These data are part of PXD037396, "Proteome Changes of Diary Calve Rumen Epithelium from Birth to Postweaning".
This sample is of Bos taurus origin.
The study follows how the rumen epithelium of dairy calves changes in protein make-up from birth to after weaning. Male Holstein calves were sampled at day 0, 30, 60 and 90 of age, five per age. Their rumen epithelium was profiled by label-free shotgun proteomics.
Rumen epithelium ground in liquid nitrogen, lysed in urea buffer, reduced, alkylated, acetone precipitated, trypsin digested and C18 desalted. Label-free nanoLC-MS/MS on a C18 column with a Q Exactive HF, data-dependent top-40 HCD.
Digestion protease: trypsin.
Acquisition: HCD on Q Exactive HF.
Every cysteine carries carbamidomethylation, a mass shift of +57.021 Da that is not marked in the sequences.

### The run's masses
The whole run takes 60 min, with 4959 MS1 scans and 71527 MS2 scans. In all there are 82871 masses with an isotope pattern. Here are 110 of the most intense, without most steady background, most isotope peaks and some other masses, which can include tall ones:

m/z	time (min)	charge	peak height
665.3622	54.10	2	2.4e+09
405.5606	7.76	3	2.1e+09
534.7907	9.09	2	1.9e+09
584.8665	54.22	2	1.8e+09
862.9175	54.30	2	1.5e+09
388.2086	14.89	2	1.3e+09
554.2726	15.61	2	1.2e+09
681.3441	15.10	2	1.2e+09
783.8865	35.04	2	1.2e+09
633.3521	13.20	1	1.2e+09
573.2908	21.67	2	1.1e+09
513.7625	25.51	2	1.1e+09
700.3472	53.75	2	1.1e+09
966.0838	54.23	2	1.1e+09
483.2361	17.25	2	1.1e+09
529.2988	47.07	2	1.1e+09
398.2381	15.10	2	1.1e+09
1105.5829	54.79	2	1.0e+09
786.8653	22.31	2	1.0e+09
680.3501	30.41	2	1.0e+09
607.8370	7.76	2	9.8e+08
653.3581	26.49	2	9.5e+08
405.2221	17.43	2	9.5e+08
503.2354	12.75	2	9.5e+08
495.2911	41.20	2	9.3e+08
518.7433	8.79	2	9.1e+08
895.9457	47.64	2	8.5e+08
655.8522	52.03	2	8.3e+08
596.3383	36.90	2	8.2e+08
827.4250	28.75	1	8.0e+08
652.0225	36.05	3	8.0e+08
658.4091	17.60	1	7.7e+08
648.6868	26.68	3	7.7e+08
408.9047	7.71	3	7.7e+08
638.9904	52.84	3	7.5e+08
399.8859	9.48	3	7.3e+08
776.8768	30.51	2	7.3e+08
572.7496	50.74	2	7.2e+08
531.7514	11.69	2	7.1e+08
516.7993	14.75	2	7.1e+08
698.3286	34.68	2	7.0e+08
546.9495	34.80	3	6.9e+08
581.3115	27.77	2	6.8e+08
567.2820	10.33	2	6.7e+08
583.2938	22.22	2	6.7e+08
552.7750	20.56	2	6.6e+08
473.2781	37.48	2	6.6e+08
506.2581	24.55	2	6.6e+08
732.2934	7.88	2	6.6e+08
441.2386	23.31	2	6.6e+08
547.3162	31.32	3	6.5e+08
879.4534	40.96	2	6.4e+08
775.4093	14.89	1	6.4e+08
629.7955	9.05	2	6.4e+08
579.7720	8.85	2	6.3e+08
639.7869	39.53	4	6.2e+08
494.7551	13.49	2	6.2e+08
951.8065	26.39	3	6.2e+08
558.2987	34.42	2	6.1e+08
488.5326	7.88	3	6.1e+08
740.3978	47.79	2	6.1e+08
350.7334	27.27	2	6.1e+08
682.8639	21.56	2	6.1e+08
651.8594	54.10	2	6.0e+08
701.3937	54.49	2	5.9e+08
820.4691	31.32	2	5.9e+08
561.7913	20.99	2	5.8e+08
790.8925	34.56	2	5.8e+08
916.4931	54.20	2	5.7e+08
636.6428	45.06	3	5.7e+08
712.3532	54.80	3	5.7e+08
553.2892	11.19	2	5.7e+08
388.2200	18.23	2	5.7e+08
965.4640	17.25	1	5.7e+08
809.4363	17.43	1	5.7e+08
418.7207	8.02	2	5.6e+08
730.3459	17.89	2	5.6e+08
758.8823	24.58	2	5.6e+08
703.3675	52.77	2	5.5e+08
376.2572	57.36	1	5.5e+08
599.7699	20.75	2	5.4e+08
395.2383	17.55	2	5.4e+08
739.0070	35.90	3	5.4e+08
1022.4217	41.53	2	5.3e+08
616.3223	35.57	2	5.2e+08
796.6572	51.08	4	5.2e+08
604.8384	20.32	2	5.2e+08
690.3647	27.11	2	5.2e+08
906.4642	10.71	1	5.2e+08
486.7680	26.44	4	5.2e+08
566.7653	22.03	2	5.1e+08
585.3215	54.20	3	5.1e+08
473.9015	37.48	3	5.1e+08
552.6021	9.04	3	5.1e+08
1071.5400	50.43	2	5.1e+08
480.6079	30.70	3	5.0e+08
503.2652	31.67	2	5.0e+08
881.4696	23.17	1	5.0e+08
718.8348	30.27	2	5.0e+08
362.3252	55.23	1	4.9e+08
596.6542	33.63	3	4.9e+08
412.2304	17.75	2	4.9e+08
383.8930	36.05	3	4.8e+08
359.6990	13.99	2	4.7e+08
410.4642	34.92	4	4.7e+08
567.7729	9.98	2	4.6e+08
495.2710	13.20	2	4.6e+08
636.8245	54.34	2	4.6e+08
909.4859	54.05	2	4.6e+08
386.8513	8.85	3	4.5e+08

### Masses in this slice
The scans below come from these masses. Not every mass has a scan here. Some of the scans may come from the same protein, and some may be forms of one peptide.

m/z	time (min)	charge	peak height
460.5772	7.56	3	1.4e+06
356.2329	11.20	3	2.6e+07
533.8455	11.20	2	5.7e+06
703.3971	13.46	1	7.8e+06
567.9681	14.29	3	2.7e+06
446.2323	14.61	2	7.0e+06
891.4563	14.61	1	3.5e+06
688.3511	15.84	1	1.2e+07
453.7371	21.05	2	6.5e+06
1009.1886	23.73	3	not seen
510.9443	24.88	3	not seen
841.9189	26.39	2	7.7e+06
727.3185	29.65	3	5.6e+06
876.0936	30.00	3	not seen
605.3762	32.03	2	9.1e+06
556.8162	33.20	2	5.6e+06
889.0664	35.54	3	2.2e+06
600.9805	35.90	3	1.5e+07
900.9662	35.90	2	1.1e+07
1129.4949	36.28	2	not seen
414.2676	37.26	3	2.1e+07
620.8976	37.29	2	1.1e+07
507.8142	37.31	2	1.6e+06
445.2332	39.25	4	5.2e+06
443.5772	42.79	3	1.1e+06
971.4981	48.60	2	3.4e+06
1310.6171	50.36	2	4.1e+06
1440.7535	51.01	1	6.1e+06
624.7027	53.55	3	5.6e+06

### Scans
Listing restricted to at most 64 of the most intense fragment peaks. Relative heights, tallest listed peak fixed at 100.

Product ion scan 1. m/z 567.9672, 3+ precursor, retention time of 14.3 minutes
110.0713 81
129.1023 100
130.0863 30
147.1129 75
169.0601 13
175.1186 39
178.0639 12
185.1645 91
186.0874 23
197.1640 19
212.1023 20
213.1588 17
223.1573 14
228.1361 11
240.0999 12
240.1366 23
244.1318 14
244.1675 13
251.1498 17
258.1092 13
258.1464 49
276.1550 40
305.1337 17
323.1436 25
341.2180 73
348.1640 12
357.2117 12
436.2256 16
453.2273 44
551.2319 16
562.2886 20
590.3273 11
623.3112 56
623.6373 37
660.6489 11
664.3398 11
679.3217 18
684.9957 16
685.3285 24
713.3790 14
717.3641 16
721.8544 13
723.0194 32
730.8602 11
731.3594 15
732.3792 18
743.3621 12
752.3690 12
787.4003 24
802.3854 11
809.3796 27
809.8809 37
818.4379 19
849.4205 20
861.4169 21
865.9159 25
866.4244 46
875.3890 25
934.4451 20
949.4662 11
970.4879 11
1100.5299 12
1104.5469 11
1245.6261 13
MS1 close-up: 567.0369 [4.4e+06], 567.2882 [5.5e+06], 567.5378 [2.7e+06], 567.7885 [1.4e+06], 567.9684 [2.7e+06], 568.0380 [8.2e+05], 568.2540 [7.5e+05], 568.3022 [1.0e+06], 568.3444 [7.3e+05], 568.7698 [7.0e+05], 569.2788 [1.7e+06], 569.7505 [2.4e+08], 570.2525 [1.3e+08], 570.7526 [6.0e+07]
Annotated peaks: y1 +K = 147.11 | y2 +E = 276.16 | y6 = 732.38 | y7 +E = 861.42 | y9 +DK = 1104.55 | y12^2 +EQV = 730.86 | y13^2 +I = 787.40 | b6 = 713.38 | y1-18 = 129.10 | y1-17 = 130.09 | y2-18 = 258.15 | y12-18^2 = 721.85 | precursor-17^3 = 562.29 | y12^2 M+1 = 731.36
Match: KIEQVDKEDEVIEK - 99%

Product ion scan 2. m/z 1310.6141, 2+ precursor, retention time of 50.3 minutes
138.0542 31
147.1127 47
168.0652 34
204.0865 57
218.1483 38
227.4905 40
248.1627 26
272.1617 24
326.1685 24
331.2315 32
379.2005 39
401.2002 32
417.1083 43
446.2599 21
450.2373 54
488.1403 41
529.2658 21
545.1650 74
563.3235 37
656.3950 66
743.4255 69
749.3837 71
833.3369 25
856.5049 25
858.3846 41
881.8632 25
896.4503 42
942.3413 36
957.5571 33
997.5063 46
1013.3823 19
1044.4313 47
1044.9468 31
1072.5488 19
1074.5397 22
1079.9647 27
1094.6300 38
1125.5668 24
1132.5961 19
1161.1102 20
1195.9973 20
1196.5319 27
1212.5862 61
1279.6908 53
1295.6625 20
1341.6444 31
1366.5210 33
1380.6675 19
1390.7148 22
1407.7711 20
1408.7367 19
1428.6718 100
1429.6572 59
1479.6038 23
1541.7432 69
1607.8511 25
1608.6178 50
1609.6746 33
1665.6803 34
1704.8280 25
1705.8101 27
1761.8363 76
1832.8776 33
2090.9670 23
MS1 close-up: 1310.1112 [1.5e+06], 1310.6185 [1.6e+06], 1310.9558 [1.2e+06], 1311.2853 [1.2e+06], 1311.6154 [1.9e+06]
Annotated peaks: none
Match: none found

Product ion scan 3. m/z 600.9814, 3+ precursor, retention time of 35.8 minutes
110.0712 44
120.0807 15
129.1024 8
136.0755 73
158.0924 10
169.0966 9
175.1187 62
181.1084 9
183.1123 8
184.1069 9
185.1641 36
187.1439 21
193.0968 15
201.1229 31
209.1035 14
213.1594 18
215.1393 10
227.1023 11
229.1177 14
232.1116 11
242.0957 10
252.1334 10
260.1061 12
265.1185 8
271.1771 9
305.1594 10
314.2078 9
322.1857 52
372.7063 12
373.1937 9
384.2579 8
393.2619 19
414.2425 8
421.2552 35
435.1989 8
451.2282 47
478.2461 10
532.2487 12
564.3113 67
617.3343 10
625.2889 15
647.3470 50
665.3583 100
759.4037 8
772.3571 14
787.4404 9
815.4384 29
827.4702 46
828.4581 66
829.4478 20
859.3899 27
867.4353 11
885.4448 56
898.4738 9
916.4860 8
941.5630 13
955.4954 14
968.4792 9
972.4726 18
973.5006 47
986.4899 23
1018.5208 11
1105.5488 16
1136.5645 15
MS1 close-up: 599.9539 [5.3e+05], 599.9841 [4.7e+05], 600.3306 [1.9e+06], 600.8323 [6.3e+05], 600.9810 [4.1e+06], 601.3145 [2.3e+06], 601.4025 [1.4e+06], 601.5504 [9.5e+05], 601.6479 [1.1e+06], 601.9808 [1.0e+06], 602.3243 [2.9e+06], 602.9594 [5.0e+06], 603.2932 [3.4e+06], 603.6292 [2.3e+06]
Annotated peaks: y1 +R = 175.12 | y2 +F = 322.19 | y3 +E = 451.23 | y4 +L = 564.31 | y5 +T = 665.36 | y7 +GY = 885.44 | y8 +T = 986.49 | b2 +LV = 213.16 | b4 +AH = 421.26 | b6 +PE = 647.35 | b7^2 +P = 372.71 | b8 +A = 815.44 | b9 +T = 916.49 | b10 +G = 973.50 | b11 +Y = 1136.56 | y1-17 = 158.09 | y2-17 = 305.16 | y7-18 = 867.44 | y8-18 = 968.48 | b9-18 = 898.47 | b10-18 = 955.50 | b10-18^2 = 478.25 | a2 = 185.16 | a4 = 393.26 | a8 = 787.44 | internal PA = 169.10 | internal AH-28 = 181.11 | internal TL-28 = 187.14 | internal AH = 209.10 | internal TL = 215.14 | internal PE = 227.10 | internal YT = 265.12 | internal AHPE = 435.20 | imm(H) = 110.07 | imm(F) = 120.08 | imm(Y) = 136.08
Match: LVAHPEPATGYTLEFR - 99%
Probably co-isolated: EVLSFYEASR, 2+, precursor 600.80. Ions: b2 = 229.12 | y5 = 625.29 | y6 = 772.36 | y7 = 859.39 | y8 = 972.47

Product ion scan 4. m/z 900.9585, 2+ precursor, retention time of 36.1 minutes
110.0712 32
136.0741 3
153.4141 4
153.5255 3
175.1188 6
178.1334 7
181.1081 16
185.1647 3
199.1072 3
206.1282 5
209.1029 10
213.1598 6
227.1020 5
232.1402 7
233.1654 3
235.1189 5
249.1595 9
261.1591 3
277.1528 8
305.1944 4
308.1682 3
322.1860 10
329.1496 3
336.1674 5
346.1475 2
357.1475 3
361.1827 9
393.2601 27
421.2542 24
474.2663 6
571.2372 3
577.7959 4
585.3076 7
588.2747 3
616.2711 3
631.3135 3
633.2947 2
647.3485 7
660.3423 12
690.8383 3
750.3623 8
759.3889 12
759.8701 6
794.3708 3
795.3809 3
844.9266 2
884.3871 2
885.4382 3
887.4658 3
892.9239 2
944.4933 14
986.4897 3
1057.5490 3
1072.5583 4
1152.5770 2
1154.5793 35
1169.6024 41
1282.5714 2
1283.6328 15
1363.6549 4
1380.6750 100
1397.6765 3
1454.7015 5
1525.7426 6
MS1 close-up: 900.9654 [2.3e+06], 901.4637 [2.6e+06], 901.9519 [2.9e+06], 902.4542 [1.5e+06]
The same neutral mass as scan 3, at another charge and at about the same time. Recurring here: that scan's b2, b4, b6, y1, y2, y7 and y8.
Annotated peaks: y1 +R = 175.12 | y2 +F = 322.19 | y7 = 885.44 | y8 +T = 986.49 | y10 +PA = 1154.58 | y10^2 = 577.80 | y11 +E = 1283.63 | y12 +P = 1380.68 | y12^2 = 690.84 | b2 +LV = 213.16 | b4 +AH = 421.25 | b6 +PE = 647.35 | y12-17 = 1363.65 | y13-18^2 = 750.36 | a2 = 185.16 | a4 = 393.26 | internal AH-28 = 181.11 | internal PE-28 = 199.11 | internal AH = 209.10 | internal PE = 227.10 | internal HP = 235.12 | internal VAH = 308.17 | imm(H) = 110.07 | imm(Y) = 136.07
Match: LVAHPEPATGYTLEFR - 90%

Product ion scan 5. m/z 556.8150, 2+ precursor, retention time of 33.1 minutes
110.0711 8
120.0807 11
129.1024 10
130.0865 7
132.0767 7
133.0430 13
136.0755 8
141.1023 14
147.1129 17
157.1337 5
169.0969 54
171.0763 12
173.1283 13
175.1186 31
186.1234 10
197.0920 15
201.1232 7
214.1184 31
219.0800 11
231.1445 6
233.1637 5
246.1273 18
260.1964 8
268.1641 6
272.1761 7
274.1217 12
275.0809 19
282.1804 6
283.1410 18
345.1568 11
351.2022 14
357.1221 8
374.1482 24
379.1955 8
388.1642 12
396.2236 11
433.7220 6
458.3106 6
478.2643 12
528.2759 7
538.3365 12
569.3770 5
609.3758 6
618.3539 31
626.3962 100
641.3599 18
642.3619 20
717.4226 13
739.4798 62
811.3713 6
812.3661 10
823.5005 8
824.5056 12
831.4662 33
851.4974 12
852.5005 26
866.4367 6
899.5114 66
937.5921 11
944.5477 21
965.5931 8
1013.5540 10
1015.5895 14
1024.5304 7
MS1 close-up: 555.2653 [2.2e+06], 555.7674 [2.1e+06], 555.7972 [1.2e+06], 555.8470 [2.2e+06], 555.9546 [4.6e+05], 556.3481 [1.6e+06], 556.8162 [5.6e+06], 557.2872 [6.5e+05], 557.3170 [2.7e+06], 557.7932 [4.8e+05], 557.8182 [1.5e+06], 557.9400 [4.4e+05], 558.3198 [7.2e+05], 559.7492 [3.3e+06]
Annotated peaks: y1 +R = 175.12 | y4 +GLI = 458.31 | y6 +AP = 626.40 | y7 +L = 739.48 | y8 +C = 899.51 | y9 +N = 1013.55 | b2 +VN = 214.12 | b3 +C = 374.15 | y5-17 = 538.34 | y6-17 = 609.38 | b2-17 = 197.09 | b3-17 = 357.12 | a2 = 186.12 | internal PGL = 268.16 | internal LAP = 282.18 | internal CLA = 345.16 | internal NCL = 388.16 | imm(C(cam)) = 133.04
Match: VNCLAPGLIR - 99%

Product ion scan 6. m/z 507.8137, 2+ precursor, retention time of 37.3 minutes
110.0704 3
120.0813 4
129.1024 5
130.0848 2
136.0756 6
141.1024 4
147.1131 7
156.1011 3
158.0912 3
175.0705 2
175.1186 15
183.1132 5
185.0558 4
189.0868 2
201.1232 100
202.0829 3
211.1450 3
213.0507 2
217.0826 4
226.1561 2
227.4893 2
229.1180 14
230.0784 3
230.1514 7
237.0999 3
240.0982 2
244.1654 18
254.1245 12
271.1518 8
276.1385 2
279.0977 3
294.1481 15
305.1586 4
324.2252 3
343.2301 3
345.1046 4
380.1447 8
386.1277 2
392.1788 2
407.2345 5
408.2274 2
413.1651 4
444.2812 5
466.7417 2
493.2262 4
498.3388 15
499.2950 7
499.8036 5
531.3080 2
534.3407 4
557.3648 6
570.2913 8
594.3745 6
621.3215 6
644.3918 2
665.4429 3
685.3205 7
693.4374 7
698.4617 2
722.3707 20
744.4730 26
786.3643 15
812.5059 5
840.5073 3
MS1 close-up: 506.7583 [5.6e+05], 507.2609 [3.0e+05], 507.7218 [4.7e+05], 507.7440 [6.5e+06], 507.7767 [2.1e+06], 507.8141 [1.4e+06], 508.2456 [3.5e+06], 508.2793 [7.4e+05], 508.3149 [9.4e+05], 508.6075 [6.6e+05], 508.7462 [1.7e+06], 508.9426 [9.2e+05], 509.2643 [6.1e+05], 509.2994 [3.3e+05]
Annotated peaks: y1 +R = 175.12 | y4 +IVF = 534.34 | y6 +PI = 744.47 | b2 +NR = 271.15 | b5 +PII = 594.37 | b6 +V = 693.44 | b7 +F = 840.51 | y1-17 = 158.09 | y2-17 = 305.16 | b2-17 = 254.12 | a6 = 665.44 | precursor-17^2 = 499.30 | internal PII = 324.23 | imm(F) = 120.08
Match: NRPIIVFR - 95%

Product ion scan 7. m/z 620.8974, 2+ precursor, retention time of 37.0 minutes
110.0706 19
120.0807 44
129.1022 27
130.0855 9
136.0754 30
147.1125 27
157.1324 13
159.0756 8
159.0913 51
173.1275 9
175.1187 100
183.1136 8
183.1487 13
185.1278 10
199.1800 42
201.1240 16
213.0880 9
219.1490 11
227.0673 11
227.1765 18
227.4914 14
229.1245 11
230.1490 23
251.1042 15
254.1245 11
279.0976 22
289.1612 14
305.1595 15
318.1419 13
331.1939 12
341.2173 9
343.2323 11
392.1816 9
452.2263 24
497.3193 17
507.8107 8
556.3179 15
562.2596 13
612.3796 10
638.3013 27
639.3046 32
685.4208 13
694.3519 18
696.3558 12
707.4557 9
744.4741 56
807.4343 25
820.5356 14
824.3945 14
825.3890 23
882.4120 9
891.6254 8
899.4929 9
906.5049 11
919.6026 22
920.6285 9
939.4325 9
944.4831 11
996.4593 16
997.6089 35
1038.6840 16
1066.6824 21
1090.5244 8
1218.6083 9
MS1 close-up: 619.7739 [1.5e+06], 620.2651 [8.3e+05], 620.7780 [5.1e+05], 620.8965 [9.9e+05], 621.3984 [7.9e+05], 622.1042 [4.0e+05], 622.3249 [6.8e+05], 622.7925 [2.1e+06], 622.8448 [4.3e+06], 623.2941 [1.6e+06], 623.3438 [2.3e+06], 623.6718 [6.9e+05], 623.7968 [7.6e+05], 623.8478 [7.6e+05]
Against scan 6, this peptide measures about 226.17 Da heavier. The two peak together, so the shorter may have broken off the longer in the ion source. The peaks in common include scan 6's y1 and y6. Moved by the same mass: scan 6's b2 to 497.32 (b4 here), b5 to 820.54 (b7 here), b6 to 919.60 (b8 here), b7 to 1066.68 (b9 here).
Annotated peaks: y1 +R = 175.12 | y6 = 744.47 | y8^2 +NR = 507.81 | b2 +LI = 227.18 | b3 +N = 341.22 | b4 +R = 497.32 | b6 +PI = 707.46 | b7 +I = 820.54 | b8 +V = 919.60 | b9 +F = 1066.68 | y2-17 = 305.16 | y8-17 = 997.61 | a2 = 199.18 | a9 = 1038.68 | precursor-17^2 = 612.38 | imm(F) = 120.08
Match: LINRPIIVFR - 99%

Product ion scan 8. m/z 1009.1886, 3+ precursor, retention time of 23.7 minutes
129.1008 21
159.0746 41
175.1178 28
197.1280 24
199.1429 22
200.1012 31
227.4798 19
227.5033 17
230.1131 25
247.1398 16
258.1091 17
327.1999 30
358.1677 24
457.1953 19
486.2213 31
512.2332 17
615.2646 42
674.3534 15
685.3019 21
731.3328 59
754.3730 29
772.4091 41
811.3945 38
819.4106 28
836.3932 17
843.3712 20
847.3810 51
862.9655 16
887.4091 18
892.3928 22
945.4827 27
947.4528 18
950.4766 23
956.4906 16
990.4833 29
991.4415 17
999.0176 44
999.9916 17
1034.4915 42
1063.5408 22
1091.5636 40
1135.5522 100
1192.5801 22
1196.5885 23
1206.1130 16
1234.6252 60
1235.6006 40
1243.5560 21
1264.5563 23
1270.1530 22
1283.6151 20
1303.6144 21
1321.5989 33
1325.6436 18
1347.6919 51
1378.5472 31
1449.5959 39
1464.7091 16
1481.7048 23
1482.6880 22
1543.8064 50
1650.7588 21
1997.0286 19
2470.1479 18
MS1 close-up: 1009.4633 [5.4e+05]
Annotated peaks: y7 = 819.41 | y8 +Q = 947.45 | y9 +S = 1034.49 | y10 +T = 1135.55 | y11 +V = 1234.63 | y12 +I = 1347.69 | y12^2 = 674.35 | y14 +PV = 1543.81 | y14^2 = 772.41 | y18^2 = 950.48 | y19 +P = 1997.03 | y19^2 = 999.02 | y21^2 +GK = 1091.56 | y24^2 +ELD = 1270.15 | b2 +SA = 159.07 | b3 +A = 230.11 | b4 +Q = 358.17 | b5 +Q = 486.22 | b6 +E = 615.26 | b8 +LD = 843.37 | b12 = 1196.59 | b13 +S = 1283.62 | b15 +PT = 1481.70 | b19^2 = 945.48 | y1-18 = 129.10 | y25-17^2 = 1325.64 | internal PV = 197.13 | internal AQ = 200.10 | internal AQQE = 457.20
Match: SAAQQELDGKPASPTPVIVTSQTANKEEK with an M+1 precursor - 99%

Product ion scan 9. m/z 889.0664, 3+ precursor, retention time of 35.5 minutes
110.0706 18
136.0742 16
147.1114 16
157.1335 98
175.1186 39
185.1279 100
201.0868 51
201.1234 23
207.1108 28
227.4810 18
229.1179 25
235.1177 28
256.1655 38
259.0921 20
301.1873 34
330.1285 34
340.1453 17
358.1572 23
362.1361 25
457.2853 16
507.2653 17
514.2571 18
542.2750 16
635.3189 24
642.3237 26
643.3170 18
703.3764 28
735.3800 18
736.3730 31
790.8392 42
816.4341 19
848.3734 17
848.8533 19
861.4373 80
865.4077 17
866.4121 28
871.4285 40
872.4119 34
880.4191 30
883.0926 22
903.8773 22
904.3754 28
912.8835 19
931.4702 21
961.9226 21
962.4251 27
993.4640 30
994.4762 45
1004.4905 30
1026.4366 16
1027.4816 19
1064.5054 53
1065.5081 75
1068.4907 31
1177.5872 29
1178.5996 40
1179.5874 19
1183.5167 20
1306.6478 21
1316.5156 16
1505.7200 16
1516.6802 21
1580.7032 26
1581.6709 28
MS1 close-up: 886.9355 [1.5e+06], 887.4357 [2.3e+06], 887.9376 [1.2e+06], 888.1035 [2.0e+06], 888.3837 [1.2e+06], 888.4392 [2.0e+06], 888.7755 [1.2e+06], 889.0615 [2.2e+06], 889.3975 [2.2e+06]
Annotated peaks: y1 +K = 147.11 | y3 +PG = 301.19 | y4 +R = 457.29 | y9 = 1068.49 | y10 +D = 1183.52 | y14 = 1580.70 | y14^2 = 790.84 | y15^2 +D = 848.37 | y17^2 +VQ = 961.92 | y18^2 +E = 1026.44 | b2 +AL = 185.13 | b3 +A = 256.17 | b5 +EE = 514.26 | y7-17 = 865.41 | y8-18 = 993.46 | y9-64 = 1004.49 | y14-64 = 1516.68 | y16-17^2 = 903.88 | a2 = 157.13 | internal AEE = 330.13 | internal EEV = 358.16 | y7-17 M+1 = 866.41 | y16-17^2 M+1 = 904.38 | y17^2 M+1 = 962.43 | y8-18 M+1 = 994.48
Match: ALAEEVEVQDGPNEDGEM[+15.9949]FMRPGK with an M+1 precursor - 85%

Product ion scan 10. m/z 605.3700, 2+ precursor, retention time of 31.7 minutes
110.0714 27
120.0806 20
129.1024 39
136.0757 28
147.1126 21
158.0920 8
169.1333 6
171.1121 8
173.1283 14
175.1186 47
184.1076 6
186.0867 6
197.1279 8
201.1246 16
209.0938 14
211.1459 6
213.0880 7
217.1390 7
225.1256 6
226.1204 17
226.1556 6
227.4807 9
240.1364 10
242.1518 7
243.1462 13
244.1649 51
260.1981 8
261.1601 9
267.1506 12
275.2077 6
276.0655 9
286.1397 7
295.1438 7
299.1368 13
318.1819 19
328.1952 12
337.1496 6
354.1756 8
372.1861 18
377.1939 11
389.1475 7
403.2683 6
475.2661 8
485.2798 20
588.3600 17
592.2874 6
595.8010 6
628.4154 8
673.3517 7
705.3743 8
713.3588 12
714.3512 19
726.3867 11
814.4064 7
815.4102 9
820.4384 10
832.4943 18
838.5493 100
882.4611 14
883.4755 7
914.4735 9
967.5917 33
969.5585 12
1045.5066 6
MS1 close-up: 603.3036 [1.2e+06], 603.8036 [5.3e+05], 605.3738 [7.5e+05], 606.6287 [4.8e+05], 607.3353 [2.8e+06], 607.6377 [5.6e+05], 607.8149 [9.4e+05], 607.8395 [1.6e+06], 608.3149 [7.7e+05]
Annotated peaks: y1 +R = 175.12 | y5 = 628.42 | y7 +PI = 838.55 | y8 +E = 967.59 | b2 +NK = 243.15 | b3 +E = 372.19 | y1-17 = 158.09 | b2-17 = 226.12 | b3-18 = 354.18
Match: NKEPILQVLR - 90%

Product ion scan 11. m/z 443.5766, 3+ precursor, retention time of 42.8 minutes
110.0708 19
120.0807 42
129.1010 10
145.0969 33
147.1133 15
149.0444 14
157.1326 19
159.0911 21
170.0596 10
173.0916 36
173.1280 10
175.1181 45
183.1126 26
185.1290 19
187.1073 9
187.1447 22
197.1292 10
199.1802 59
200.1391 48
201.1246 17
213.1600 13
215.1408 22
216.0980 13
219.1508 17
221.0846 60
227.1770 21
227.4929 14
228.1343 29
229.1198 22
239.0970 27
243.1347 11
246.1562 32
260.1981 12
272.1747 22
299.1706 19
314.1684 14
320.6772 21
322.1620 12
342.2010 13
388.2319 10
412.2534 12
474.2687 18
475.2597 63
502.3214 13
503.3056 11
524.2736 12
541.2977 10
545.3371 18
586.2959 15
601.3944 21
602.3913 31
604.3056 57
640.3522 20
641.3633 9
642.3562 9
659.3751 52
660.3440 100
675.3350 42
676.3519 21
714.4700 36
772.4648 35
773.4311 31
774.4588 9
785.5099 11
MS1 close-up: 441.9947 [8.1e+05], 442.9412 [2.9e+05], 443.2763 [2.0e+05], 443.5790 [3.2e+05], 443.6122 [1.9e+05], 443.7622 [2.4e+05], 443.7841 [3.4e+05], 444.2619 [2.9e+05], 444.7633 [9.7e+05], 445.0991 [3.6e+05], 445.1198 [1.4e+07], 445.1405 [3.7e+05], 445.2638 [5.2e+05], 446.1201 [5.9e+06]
Annotated peaks: y1 +R = 175.12 | y3 +NV = 388.23 | y4 +S = 475.26 | y5 +E = 604.31 | y6 +A = 675.34 | b2 +NL = 228.13 | b3 +A = 299.17 | b4 +L = 412.25 | b5 +E = 541.30 | y5-18 = 586.30 | b5-17 = 524.27 | a2 = 200.14 | internal ALE = 314.17
Match: NLALELAESNVR - 99%

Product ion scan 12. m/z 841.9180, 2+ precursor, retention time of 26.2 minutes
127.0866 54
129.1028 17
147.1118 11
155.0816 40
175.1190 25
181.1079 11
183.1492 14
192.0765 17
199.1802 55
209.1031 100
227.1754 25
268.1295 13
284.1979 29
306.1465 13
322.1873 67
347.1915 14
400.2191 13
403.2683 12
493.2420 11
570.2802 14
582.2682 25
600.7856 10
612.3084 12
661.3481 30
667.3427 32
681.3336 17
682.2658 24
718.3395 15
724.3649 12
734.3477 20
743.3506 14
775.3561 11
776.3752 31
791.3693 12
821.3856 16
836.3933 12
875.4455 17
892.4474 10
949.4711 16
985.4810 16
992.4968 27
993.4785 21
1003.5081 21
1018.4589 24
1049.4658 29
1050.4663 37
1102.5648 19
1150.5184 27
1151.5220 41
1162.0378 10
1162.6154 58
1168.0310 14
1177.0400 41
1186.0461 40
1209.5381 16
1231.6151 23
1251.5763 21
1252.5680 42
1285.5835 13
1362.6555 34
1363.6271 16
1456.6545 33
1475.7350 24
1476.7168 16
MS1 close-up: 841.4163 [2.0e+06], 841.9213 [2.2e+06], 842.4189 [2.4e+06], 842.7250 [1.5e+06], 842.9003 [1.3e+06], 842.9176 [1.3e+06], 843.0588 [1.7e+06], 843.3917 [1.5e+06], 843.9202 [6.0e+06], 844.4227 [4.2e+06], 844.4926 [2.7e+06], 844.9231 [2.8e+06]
Annotated peaks: y1 +K = 147.11 | y3 +AE = 347.19 | y7 = 661.35 | b2 +AH = 209.10 | b3 +L = 322.19 | b5 +ME = 582.27 | b6 +V = 681.33 | y1-18 = 129.10 | y10-17 = 985.48 | y10-17^2 = 493.24 | a2 = 181.11
Match: AHLMEVQVNGGTVAEK - 90%

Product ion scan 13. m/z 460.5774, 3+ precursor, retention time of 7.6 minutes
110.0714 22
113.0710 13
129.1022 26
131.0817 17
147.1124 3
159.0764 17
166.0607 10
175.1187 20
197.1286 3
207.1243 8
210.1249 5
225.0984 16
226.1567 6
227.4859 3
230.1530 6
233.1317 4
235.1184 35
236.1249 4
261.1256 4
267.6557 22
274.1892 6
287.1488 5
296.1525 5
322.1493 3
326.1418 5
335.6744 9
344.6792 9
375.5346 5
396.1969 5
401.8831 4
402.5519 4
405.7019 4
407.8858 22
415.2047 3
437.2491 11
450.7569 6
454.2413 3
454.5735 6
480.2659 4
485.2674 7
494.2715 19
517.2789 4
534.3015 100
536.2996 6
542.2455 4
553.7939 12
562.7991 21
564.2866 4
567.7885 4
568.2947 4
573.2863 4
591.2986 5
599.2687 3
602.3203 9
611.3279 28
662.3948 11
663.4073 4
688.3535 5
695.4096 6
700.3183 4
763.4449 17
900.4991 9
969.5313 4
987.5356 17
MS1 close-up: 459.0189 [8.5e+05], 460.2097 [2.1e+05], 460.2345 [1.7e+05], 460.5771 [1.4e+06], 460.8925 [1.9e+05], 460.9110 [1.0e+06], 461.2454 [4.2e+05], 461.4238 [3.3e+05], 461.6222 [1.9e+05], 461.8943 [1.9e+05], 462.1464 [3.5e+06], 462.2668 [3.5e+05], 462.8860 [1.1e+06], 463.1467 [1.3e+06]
Annotated peaks: none
Match: unknown

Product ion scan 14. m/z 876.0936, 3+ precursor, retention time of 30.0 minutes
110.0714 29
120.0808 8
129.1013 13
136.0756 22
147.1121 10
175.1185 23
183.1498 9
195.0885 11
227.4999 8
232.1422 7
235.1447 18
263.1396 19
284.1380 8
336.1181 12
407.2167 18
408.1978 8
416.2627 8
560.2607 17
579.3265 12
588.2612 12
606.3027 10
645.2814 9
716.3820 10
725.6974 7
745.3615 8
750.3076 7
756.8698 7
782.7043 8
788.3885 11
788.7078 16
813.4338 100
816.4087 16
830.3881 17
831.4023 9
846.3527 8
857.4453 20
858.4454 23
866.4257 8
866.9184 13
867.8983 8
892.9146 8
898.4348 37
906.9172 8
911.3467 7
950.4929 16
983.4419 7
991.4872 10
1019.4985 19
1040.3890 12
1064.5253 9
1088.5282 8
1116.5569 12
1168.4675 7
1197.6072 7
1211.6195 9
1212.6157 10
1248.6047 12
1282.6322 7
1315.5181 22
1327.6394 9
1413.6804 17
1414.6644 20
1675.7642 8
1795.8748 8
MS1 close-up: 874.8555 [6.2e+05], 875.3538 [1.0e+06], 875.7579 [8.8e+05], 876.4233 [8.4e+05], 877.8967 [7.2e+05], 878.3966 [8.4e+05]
Annotated peaks: y1 +R = 175.12 | y2 +G = 232.14 | y4 +LA = 416.26 | y5 +Y = 579.33 | y6 +H = 716.38 | y7 +P = 813.43 | y7^2 = 407.22 | y8 +H = 950.49 | y9 +N = 1064.53 | y10 +F = 1211.62 | y10^2 = 606.30 | y12 +SD = 1413.68 | y13^2 +V = 756.87 | y15 +PW = 1795.87 | y15^2 = 898.43 | y18^2 +GGK = 1019.50 | y20^2 +GH = 1116.56 | b2 +VY = 263.14 | b5 +MGH = 588.26 | b6 +G = 645.28 | b8 +GK = 830.39 | b11 +PWV = 1212.62 | b13 +SD = 1414.66 | b15 +FN = 1675.76 | b16^2 +H = 906.92 | a2 = 235.14 | a5 = 560.26 | internal GH = 195.09 | internal PW = 284.14 | imm(H) = 110.07 | imm(F) = 120.08 | imm(Y) = 136.08
Match: VYMGHGGKPWVSDFNHPHYLAGR with an M+1 precursor - 99%

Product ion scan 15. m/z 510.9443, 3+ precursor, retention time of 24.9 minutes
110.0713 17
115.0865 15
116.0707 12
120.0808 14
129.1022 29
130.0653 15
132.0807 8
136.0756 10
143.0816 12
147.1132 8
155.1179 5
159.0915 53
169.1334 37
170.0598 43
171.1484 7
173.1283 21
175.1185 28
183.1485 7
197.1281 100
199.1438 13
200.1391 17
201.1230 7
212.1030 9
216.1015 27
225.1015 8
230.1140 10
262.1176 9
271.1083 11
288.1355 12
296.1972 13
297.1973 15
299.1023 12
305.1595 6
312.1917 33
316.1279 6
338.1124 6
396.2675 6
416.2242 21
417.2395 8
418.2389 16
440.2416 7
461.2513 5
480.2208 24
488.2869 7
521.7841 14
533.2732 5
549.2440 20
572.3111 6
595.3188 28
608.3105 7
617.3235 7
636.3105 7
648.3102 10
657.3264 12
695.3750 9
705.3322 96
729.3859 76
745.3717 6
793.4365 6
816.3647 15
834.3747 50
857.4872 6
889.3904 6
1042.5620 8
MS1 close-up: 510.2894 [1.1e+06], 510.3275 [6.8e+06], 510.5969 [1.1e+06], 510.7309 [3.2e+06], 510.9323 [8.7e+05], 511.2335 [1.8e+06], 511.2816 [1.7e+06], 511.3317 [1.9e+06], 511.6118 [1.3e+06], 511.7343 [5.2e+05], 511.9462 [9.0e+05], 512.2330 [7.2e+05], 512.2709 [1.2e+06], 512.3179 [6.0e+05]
Annotated peaks: y1 +R = 175.12 | b6 = 729.39 | b7 +K = 857.49 | y5-17 = 657.33 | a3 = 416.22 | imm(W) = 159.09
Match: KWEATLKQIEER - 90%
Probably co-isolated: WEGVNMER, 2+, precursor 510.73. Ions: b2 = 316.13 | y4 = 549.24 | y5 = 648.31 | y6 = 705.33 | y7 = 834.37

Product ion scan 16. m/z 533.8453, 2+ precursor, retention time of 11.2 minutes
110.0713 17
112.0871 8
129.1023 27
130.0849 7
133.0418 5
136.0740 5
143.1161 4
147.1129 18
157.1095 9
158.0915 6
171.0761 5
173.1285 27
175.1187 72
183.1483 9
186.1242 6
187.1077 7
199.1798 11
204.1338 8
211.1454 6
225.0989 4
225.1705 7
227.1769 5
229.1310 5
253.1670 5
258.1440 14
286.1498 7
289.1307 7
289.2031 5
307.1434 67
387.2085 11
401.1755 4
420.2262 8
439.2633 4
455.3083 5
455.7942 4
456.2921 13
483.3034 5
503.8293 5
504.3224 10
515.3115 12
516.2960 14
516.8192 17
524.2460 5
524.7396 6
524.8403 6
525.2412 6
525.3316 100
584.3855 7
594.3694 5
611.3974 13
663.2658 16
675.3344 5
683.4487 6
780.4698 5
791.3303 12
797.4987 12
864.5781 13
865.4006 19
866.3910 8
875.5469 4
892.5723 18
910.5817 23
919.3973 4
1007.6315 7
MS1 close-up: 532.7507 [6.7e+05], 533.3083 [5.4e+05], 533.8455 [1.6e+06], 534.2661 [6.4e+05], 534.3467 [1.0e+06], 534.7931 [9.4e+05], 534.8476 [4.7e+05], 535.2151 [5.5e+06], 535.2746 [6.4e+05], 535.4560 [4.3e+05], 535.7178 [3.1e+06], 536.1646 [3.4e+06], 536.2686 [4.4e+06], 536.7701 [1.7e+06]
Annotated peaks: y1 +R = 175.12 | y4 +PLA = 456.29 | y5 +K = 584.39 | y6 +V = 683.45 | y7 +N = 797.50 | y8 +L = 910.58 | y8^2 = 455.79 | b4 = 483.30 | b5 +K = 611.40 | b8 +PLA = 892.57 | y1-18 = 157.11 | y1-17 = 158.09 | y2-17 = 229.13 | y4-17 = 439.26 | y7-17 = 780.47 | b2-17 = 253.17 | b5-17 = 594.37 | b8-17 = 875.55 | a4 = 455.31 | a8 = 864.58 | precursor-18^2 = 524.84 | precursor-17^2 = 525.33 | imm(R-17) = 112.09
Match: RLNVKPLAR - 99%

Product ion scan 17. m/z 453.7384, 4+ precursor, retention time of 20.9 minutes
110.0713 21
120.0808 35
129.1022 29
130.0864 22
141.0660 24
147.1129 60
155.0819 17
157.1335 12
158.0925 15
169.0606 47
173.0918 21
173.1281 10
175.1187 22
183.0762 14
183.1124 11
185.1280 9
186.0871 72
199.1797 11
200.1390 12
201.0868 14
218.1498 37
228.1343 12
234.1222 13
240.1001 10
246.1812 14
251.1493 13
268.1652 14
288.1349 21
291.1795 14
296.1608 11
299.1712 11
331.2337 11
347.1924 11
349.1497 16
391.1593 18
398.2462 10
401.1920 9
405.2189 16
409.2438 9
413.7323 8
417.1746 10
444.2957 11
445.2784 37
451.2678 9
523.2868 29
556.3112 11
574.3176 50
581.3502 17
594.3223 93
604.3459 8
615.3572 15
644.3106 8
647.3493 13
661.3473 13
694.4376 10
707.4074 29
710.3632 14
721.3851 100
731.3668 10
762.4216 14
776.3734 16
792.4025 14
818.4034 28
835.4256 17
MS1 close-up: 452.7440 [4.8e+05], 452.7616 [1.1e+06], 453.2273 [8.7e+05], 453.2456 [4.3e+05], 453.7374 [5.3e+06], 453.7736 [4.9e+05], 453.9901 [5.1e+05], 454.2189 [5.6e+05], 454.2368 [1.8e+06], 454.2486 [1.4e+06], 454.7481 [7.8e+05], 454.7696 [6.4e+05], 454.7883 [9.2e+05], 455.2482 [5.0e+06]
Compared with scan 12, the neutral mass is about 129.10 Da heavier. Recurring here: that scan's y1, y3 and y7.
Annotated peaks: y1 +K = 147.11 | y3 +AE = 347.19 | y7 = 661.35 | y8 +N[+0.9840] = 776.37 | b2 +KA = 200.14 | b6 = 710.36 | b7^2 +V = 405.22 | y1-18 = 129.10 | y1-17 = 130.09 | b2-17 = 183.11 | b7-17 = 792.40 | imm(H) = 110.07
Match: KAHLMEVQVN[+0.9840]GGTVAEK - 70%

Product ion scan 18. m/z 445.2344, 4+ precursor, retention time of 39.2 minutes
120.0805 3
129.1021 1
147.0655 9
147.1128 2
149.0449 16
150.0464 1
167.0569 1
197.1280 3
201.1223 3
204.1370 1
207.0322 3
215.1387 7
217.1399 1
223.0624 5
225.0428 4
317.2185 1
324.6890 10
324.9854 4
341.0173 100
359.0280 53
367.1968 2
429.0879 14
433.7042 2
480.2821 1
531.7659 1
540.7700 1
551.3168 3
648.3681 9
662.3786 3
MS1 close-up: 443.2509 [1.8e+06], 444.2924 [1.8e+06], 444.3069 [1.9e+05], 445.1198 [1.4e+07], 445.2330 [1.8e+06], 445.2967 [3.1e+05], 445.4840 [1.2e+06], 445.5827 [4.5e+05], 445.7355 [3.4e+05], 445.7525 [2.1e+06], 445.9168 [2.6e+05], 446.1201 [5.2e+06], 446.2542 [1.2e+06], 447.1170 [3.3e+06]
Annotated peaks: y1 +K = 147.11 | y3 +GY = 367.20 | y4 +L = 480.28 | b8^2 = 433.70 | b10^2 +LT = 540.77 | y1-18 = 129.10 | b10-18^2 = 531.77 | imm(F) = 120.08
Match: DDSSKPVHLTAFLGYK - 90%

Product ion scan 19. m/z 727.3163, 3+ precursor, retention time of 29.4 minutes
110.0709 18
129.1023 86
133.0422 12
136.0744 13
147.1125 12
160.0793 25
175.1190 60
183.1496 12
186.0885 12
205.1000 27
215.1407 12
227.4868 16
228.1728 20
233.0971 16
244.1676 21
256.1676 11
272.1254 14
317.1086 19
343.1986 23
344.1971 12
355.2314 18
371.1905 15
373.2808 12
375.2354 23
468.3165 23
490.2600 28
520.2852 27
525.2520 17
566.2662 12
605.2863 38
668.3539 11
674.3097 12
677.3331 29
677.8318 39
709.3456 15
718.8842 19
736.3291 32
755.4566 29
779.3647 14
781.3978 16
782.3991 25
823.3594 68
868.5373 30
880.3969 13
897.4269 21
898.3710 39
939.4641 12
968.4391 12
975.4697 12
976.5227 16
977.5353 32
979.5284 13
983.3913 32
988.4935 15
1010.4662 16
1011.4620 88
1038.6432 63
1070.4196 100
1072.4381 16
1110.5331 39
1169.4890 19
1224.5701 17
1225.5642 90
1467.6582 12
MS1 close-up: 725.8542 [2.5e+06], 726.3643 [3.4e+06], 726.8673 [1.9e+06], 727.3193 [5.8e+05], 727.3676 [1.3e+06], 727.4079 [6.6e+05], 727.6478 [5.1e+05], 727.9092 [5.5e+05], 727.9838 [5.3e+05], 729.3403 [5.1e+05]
Annotated peaks: y1 +R = 175.12 | y3 +TV = 375.24 | y4 +D = 490.26 | y5 +D = 605.29 | y6 +M = 736.33 | y7 +S = 823.36 | y8 +C = 983.39 | y9 +S = 1070.42 | y10 +V = 1169.49 | y13 +GQL = 1467.66 | b2 +MT = 233.10 | b8 = 898.37 | b9 +L = 1011.46 | b10 +V = 1110.53 | a2 = 205.10 | imm(H) = 110.07 | imm(C(cam)) = 133.04
Match: MTVDEHGQLVSCSMDDTVR - 99%

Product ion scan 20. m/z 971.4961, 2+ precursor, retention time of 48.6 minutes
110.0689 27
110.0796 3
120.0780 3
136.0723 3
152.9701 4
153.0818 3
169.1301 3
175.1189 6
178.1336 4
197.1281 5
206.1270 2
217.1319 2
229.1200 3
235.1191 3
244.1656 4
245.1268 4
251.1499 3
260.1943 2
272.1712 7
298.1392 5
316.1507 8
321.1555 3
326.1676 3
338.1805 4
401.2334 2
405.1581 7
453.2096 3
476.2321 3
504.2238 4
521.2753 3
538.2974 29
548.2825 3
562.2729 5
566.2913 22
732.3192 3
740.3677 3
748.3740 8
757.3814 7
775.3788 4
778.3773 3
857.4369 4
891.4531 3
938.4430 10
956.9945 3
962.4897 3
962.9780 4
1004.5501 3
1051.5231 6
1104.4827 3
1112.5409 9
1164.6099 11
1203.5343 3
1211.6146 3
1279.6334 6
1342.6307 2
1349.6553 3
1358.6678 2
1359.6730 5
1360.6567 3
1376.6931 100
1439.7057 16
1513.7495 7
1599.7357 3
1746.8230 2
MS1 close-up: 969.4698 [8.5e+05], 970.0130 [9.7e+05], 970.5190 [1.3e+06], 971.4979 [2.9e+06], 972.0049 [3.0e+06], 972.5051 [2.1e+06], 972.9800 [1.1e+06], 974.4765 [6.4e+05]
Annotated peaks: y1 +R = 175.12 | y4 +SWN = 562.27 | y6 +NV = 775.38 | y7 +Y = 938.44 | y8 +I = 1051.52 | y9 +L = 1164.61 | y10 +D = 1279.63 | y11 +P = 1376.69 | y12 +H = 1513.75 | y12^2 = 757.38 | y14^2 +SL = 857.44 | b2 +LD = 229.12 | b3 +S = 316.15 | b5 +LH = 566.29 | b7 +PD = 778.38 | b8 +L = 891.45 | b9 +I = 1004.55 | y11-18 = 1358.67 | y11-17 = 1359.67 | y12-18^2 = 748.37 | b3-18 = 298.14 | b5-18 = 548.28 | a5 = 538.30 | precursor-18^2 = 962.49 | precursor-17^2 = 962.98 | internal HP = 235.12 | internal LH = 251.15 | internal PDL = 326.17 | internal SLH = 338.18 | internal DSLH = 453.21 | imm(H) = 110.07
Match: LDSLHPDLIYNVSWNR - 99%

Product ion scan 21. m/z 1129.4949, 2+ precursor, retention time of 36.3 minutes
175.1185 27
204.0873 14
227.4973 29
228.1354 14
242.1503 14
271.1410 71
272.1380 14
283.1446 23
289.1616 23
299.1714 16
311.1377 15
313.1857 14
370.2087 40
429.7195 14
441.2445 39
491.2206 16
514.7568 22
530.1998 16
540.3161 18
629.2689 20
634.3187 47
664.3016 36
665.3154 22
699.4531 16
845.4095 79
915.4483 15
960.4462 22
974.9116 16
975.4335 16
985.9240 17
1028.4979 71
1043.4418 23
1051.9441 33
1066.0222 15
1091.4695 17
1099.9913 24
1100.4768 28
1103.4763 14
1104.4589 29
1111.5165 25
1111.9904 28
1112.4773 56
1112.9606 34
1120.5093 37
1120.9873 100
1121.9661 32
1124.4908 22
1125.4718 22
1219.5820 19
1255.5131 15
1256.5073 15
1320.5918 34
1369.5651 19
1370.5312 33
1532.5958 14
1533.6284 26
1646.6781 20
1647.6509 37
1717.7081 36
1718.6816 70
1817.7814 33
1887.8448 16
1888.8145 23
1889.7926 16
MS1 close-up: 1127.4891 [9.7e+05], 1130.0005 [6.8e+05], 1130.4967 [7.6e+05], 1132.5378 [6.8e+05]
Annotated peaks: y1 +R = 175.12 | y4 +YYY = 664.30 | y10 = 1255.51 | y11 +N = 1369.57 | y12 +Y = 1532.60 | y13 +N[+0.9840] = 1647.65 | y14 +A = 1718.68 | y16 +AV = 1888.81 | b3 +AAQ = 271.14 | b4 +V = 370.21 | b5 +A = 441.24 | b6 +V = 540.32 | y17-17^2 = 985.92 | precursor-18^2 = 1120.51 | precursor-17^2 = 1120.99 | internal AVA = 242.15 | internal AQV = 299.17 | y10 M+1 = 1256.51
Match: AAQVAVAN[+0.9840]YNMGSNSDYYYR - 75% / AAQVAVANYN[+0.9840]MGSNSDYYYR - 20%
Too few site-determining ions to place the modification firmly.

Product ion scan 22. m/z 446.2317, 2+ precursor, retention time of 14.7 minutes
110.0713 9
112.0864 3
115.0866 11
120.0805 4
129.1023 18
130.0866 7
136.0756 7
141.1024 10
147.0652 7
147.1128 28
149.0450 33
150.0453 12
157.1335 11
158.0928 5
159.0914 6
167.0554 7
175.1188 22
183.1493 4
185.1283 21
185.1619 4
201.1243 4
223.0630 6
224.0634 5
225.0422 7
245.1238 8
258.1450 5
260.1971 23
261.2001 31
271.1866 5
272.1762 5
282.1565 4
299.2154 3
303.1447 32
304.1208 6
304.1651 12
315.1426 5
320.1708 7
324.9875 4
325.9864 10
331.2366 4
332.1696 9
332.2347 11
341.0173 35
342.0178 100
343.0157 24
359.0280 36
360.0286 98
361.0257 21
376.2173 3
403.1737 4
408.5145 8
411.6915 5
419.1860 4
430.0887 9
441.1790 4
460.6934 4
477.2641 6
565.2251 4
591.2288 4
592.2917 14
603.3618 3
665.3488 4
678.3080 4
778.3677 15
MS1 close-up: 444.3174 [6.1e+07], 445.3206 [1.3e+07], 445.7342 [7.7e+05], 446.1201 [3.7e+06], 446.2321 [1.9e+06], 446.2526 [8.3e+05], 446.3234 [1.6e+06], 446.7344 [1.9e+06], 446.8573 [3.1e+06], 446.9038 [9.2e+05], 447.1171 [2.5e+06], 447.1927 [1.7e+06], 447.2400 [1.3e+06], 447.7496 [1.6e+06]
Annotated peaks: y1 +K = 147.11 | y3 +TQ = 376.22 | y4 +T = 477.26 | y5 +D = 592.29 | y6 +W = 778.37 | y1-18 = 129.10 | y1-17 = 130.09 | y2-17 = 258.15 | b2-18 = 282.16 | a2 = 272.18 | imm(W) = 159.09
Match: IWDTTQK - 90%

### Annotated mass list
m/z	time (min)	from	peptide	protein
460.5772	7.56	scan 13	unassigned	-
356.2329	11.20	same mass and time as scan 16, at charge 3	RLNVKPLAR	ACAT1
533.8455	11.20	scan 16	RLNVKPLAR	ACAT1
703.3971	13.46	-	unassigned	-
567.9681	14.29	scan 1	KIEQVDKEDEVIEK	NOP58
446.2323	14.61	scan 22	IWDTTQK	WDR1
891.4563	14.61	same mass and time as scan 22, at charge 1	IWDTTQK	WDR1
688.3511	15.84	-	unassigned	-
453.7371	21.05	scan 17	KAHLMEVQVN[+0.9840]GGTVAEK (uncertain)	RPL3, if the peptide is right
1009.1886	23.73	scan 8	SAAQQELDGKPASPTPVIVTSQTANKEEK with an M+1 precursor	COPB2
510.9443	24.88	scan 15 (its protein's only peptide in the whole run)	KWEATLKQIEER	PRIMPOL (rests on one peptide)
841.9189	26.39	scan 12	AHLMEVQVNGGTVAEK	RPL3
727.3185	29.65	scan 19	MTVDEHGQLVSCSMDDTVR	WDR1
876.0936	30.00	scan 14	VYMGHGGKPWVSDFNHPHYLAGR with an M+1 precursor	CNDP2
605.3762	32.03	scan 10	NKEPILQVLR	METTL26
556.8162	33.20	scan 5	VNCLAPGLIR	DHRS4
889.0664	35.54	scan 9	ALAEEVEVQDGPNEDGEM[+15.9949]FMRPGK with an M+1 precursor	CYC1
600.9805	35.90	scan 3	LVAHPEPATGYTLEFR	FSCN1
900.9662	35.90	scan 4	LVAHPEPATGYTLEFR	FSCN1
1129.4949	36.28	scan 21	AAQVAVAN[+0.9840]YNMGSNSDYYYR (site uncertain)	CST6
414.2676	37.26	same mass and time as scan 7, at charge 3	LINRPIIVFR	FSCN1
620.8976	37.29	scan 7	LINRPIIVFR	FSCN1
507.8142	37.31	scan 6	NRPIIVFR	FSCN1
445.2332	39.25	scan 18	DDSSKPVHLTAFLGYK	RPL3
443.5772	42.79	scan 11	NLALELAESNVR	DHRS4
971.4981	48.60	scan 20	LDSLHPDLIYNVSWNR	CORO1B
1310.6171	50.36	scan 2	unassigned	-
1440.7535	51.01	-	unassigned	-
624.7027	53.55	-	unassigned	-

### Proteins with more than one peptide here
- Scans 3, 4, 6 and 7: 3 peptides of Fascin (FSCN1, Q3MHK9). These scans cover residues 202-217 and 380-389 of its 493 residues.
- Scans 5 and 11: 2 peptides of Dehydrogenase/reductase SDR family member 4 (DHRS4, Q8SPU8). These scans cover residues 196-217 of its 279 residues.
- Scans 12 and 18: 2 peptides of Large ribosomal subunit protein uL3 (RPL3, P39872). These scans cover residues 35-50 and 178-193 of its 403 residues. Scan 17 may belong here too.
- Scans 19 and 22: 2 peptides of WD repeat-containing protein 1 (WDR1, Q2KJH4). These scans cover residues 84-90 and 371-389 of its 606 residues.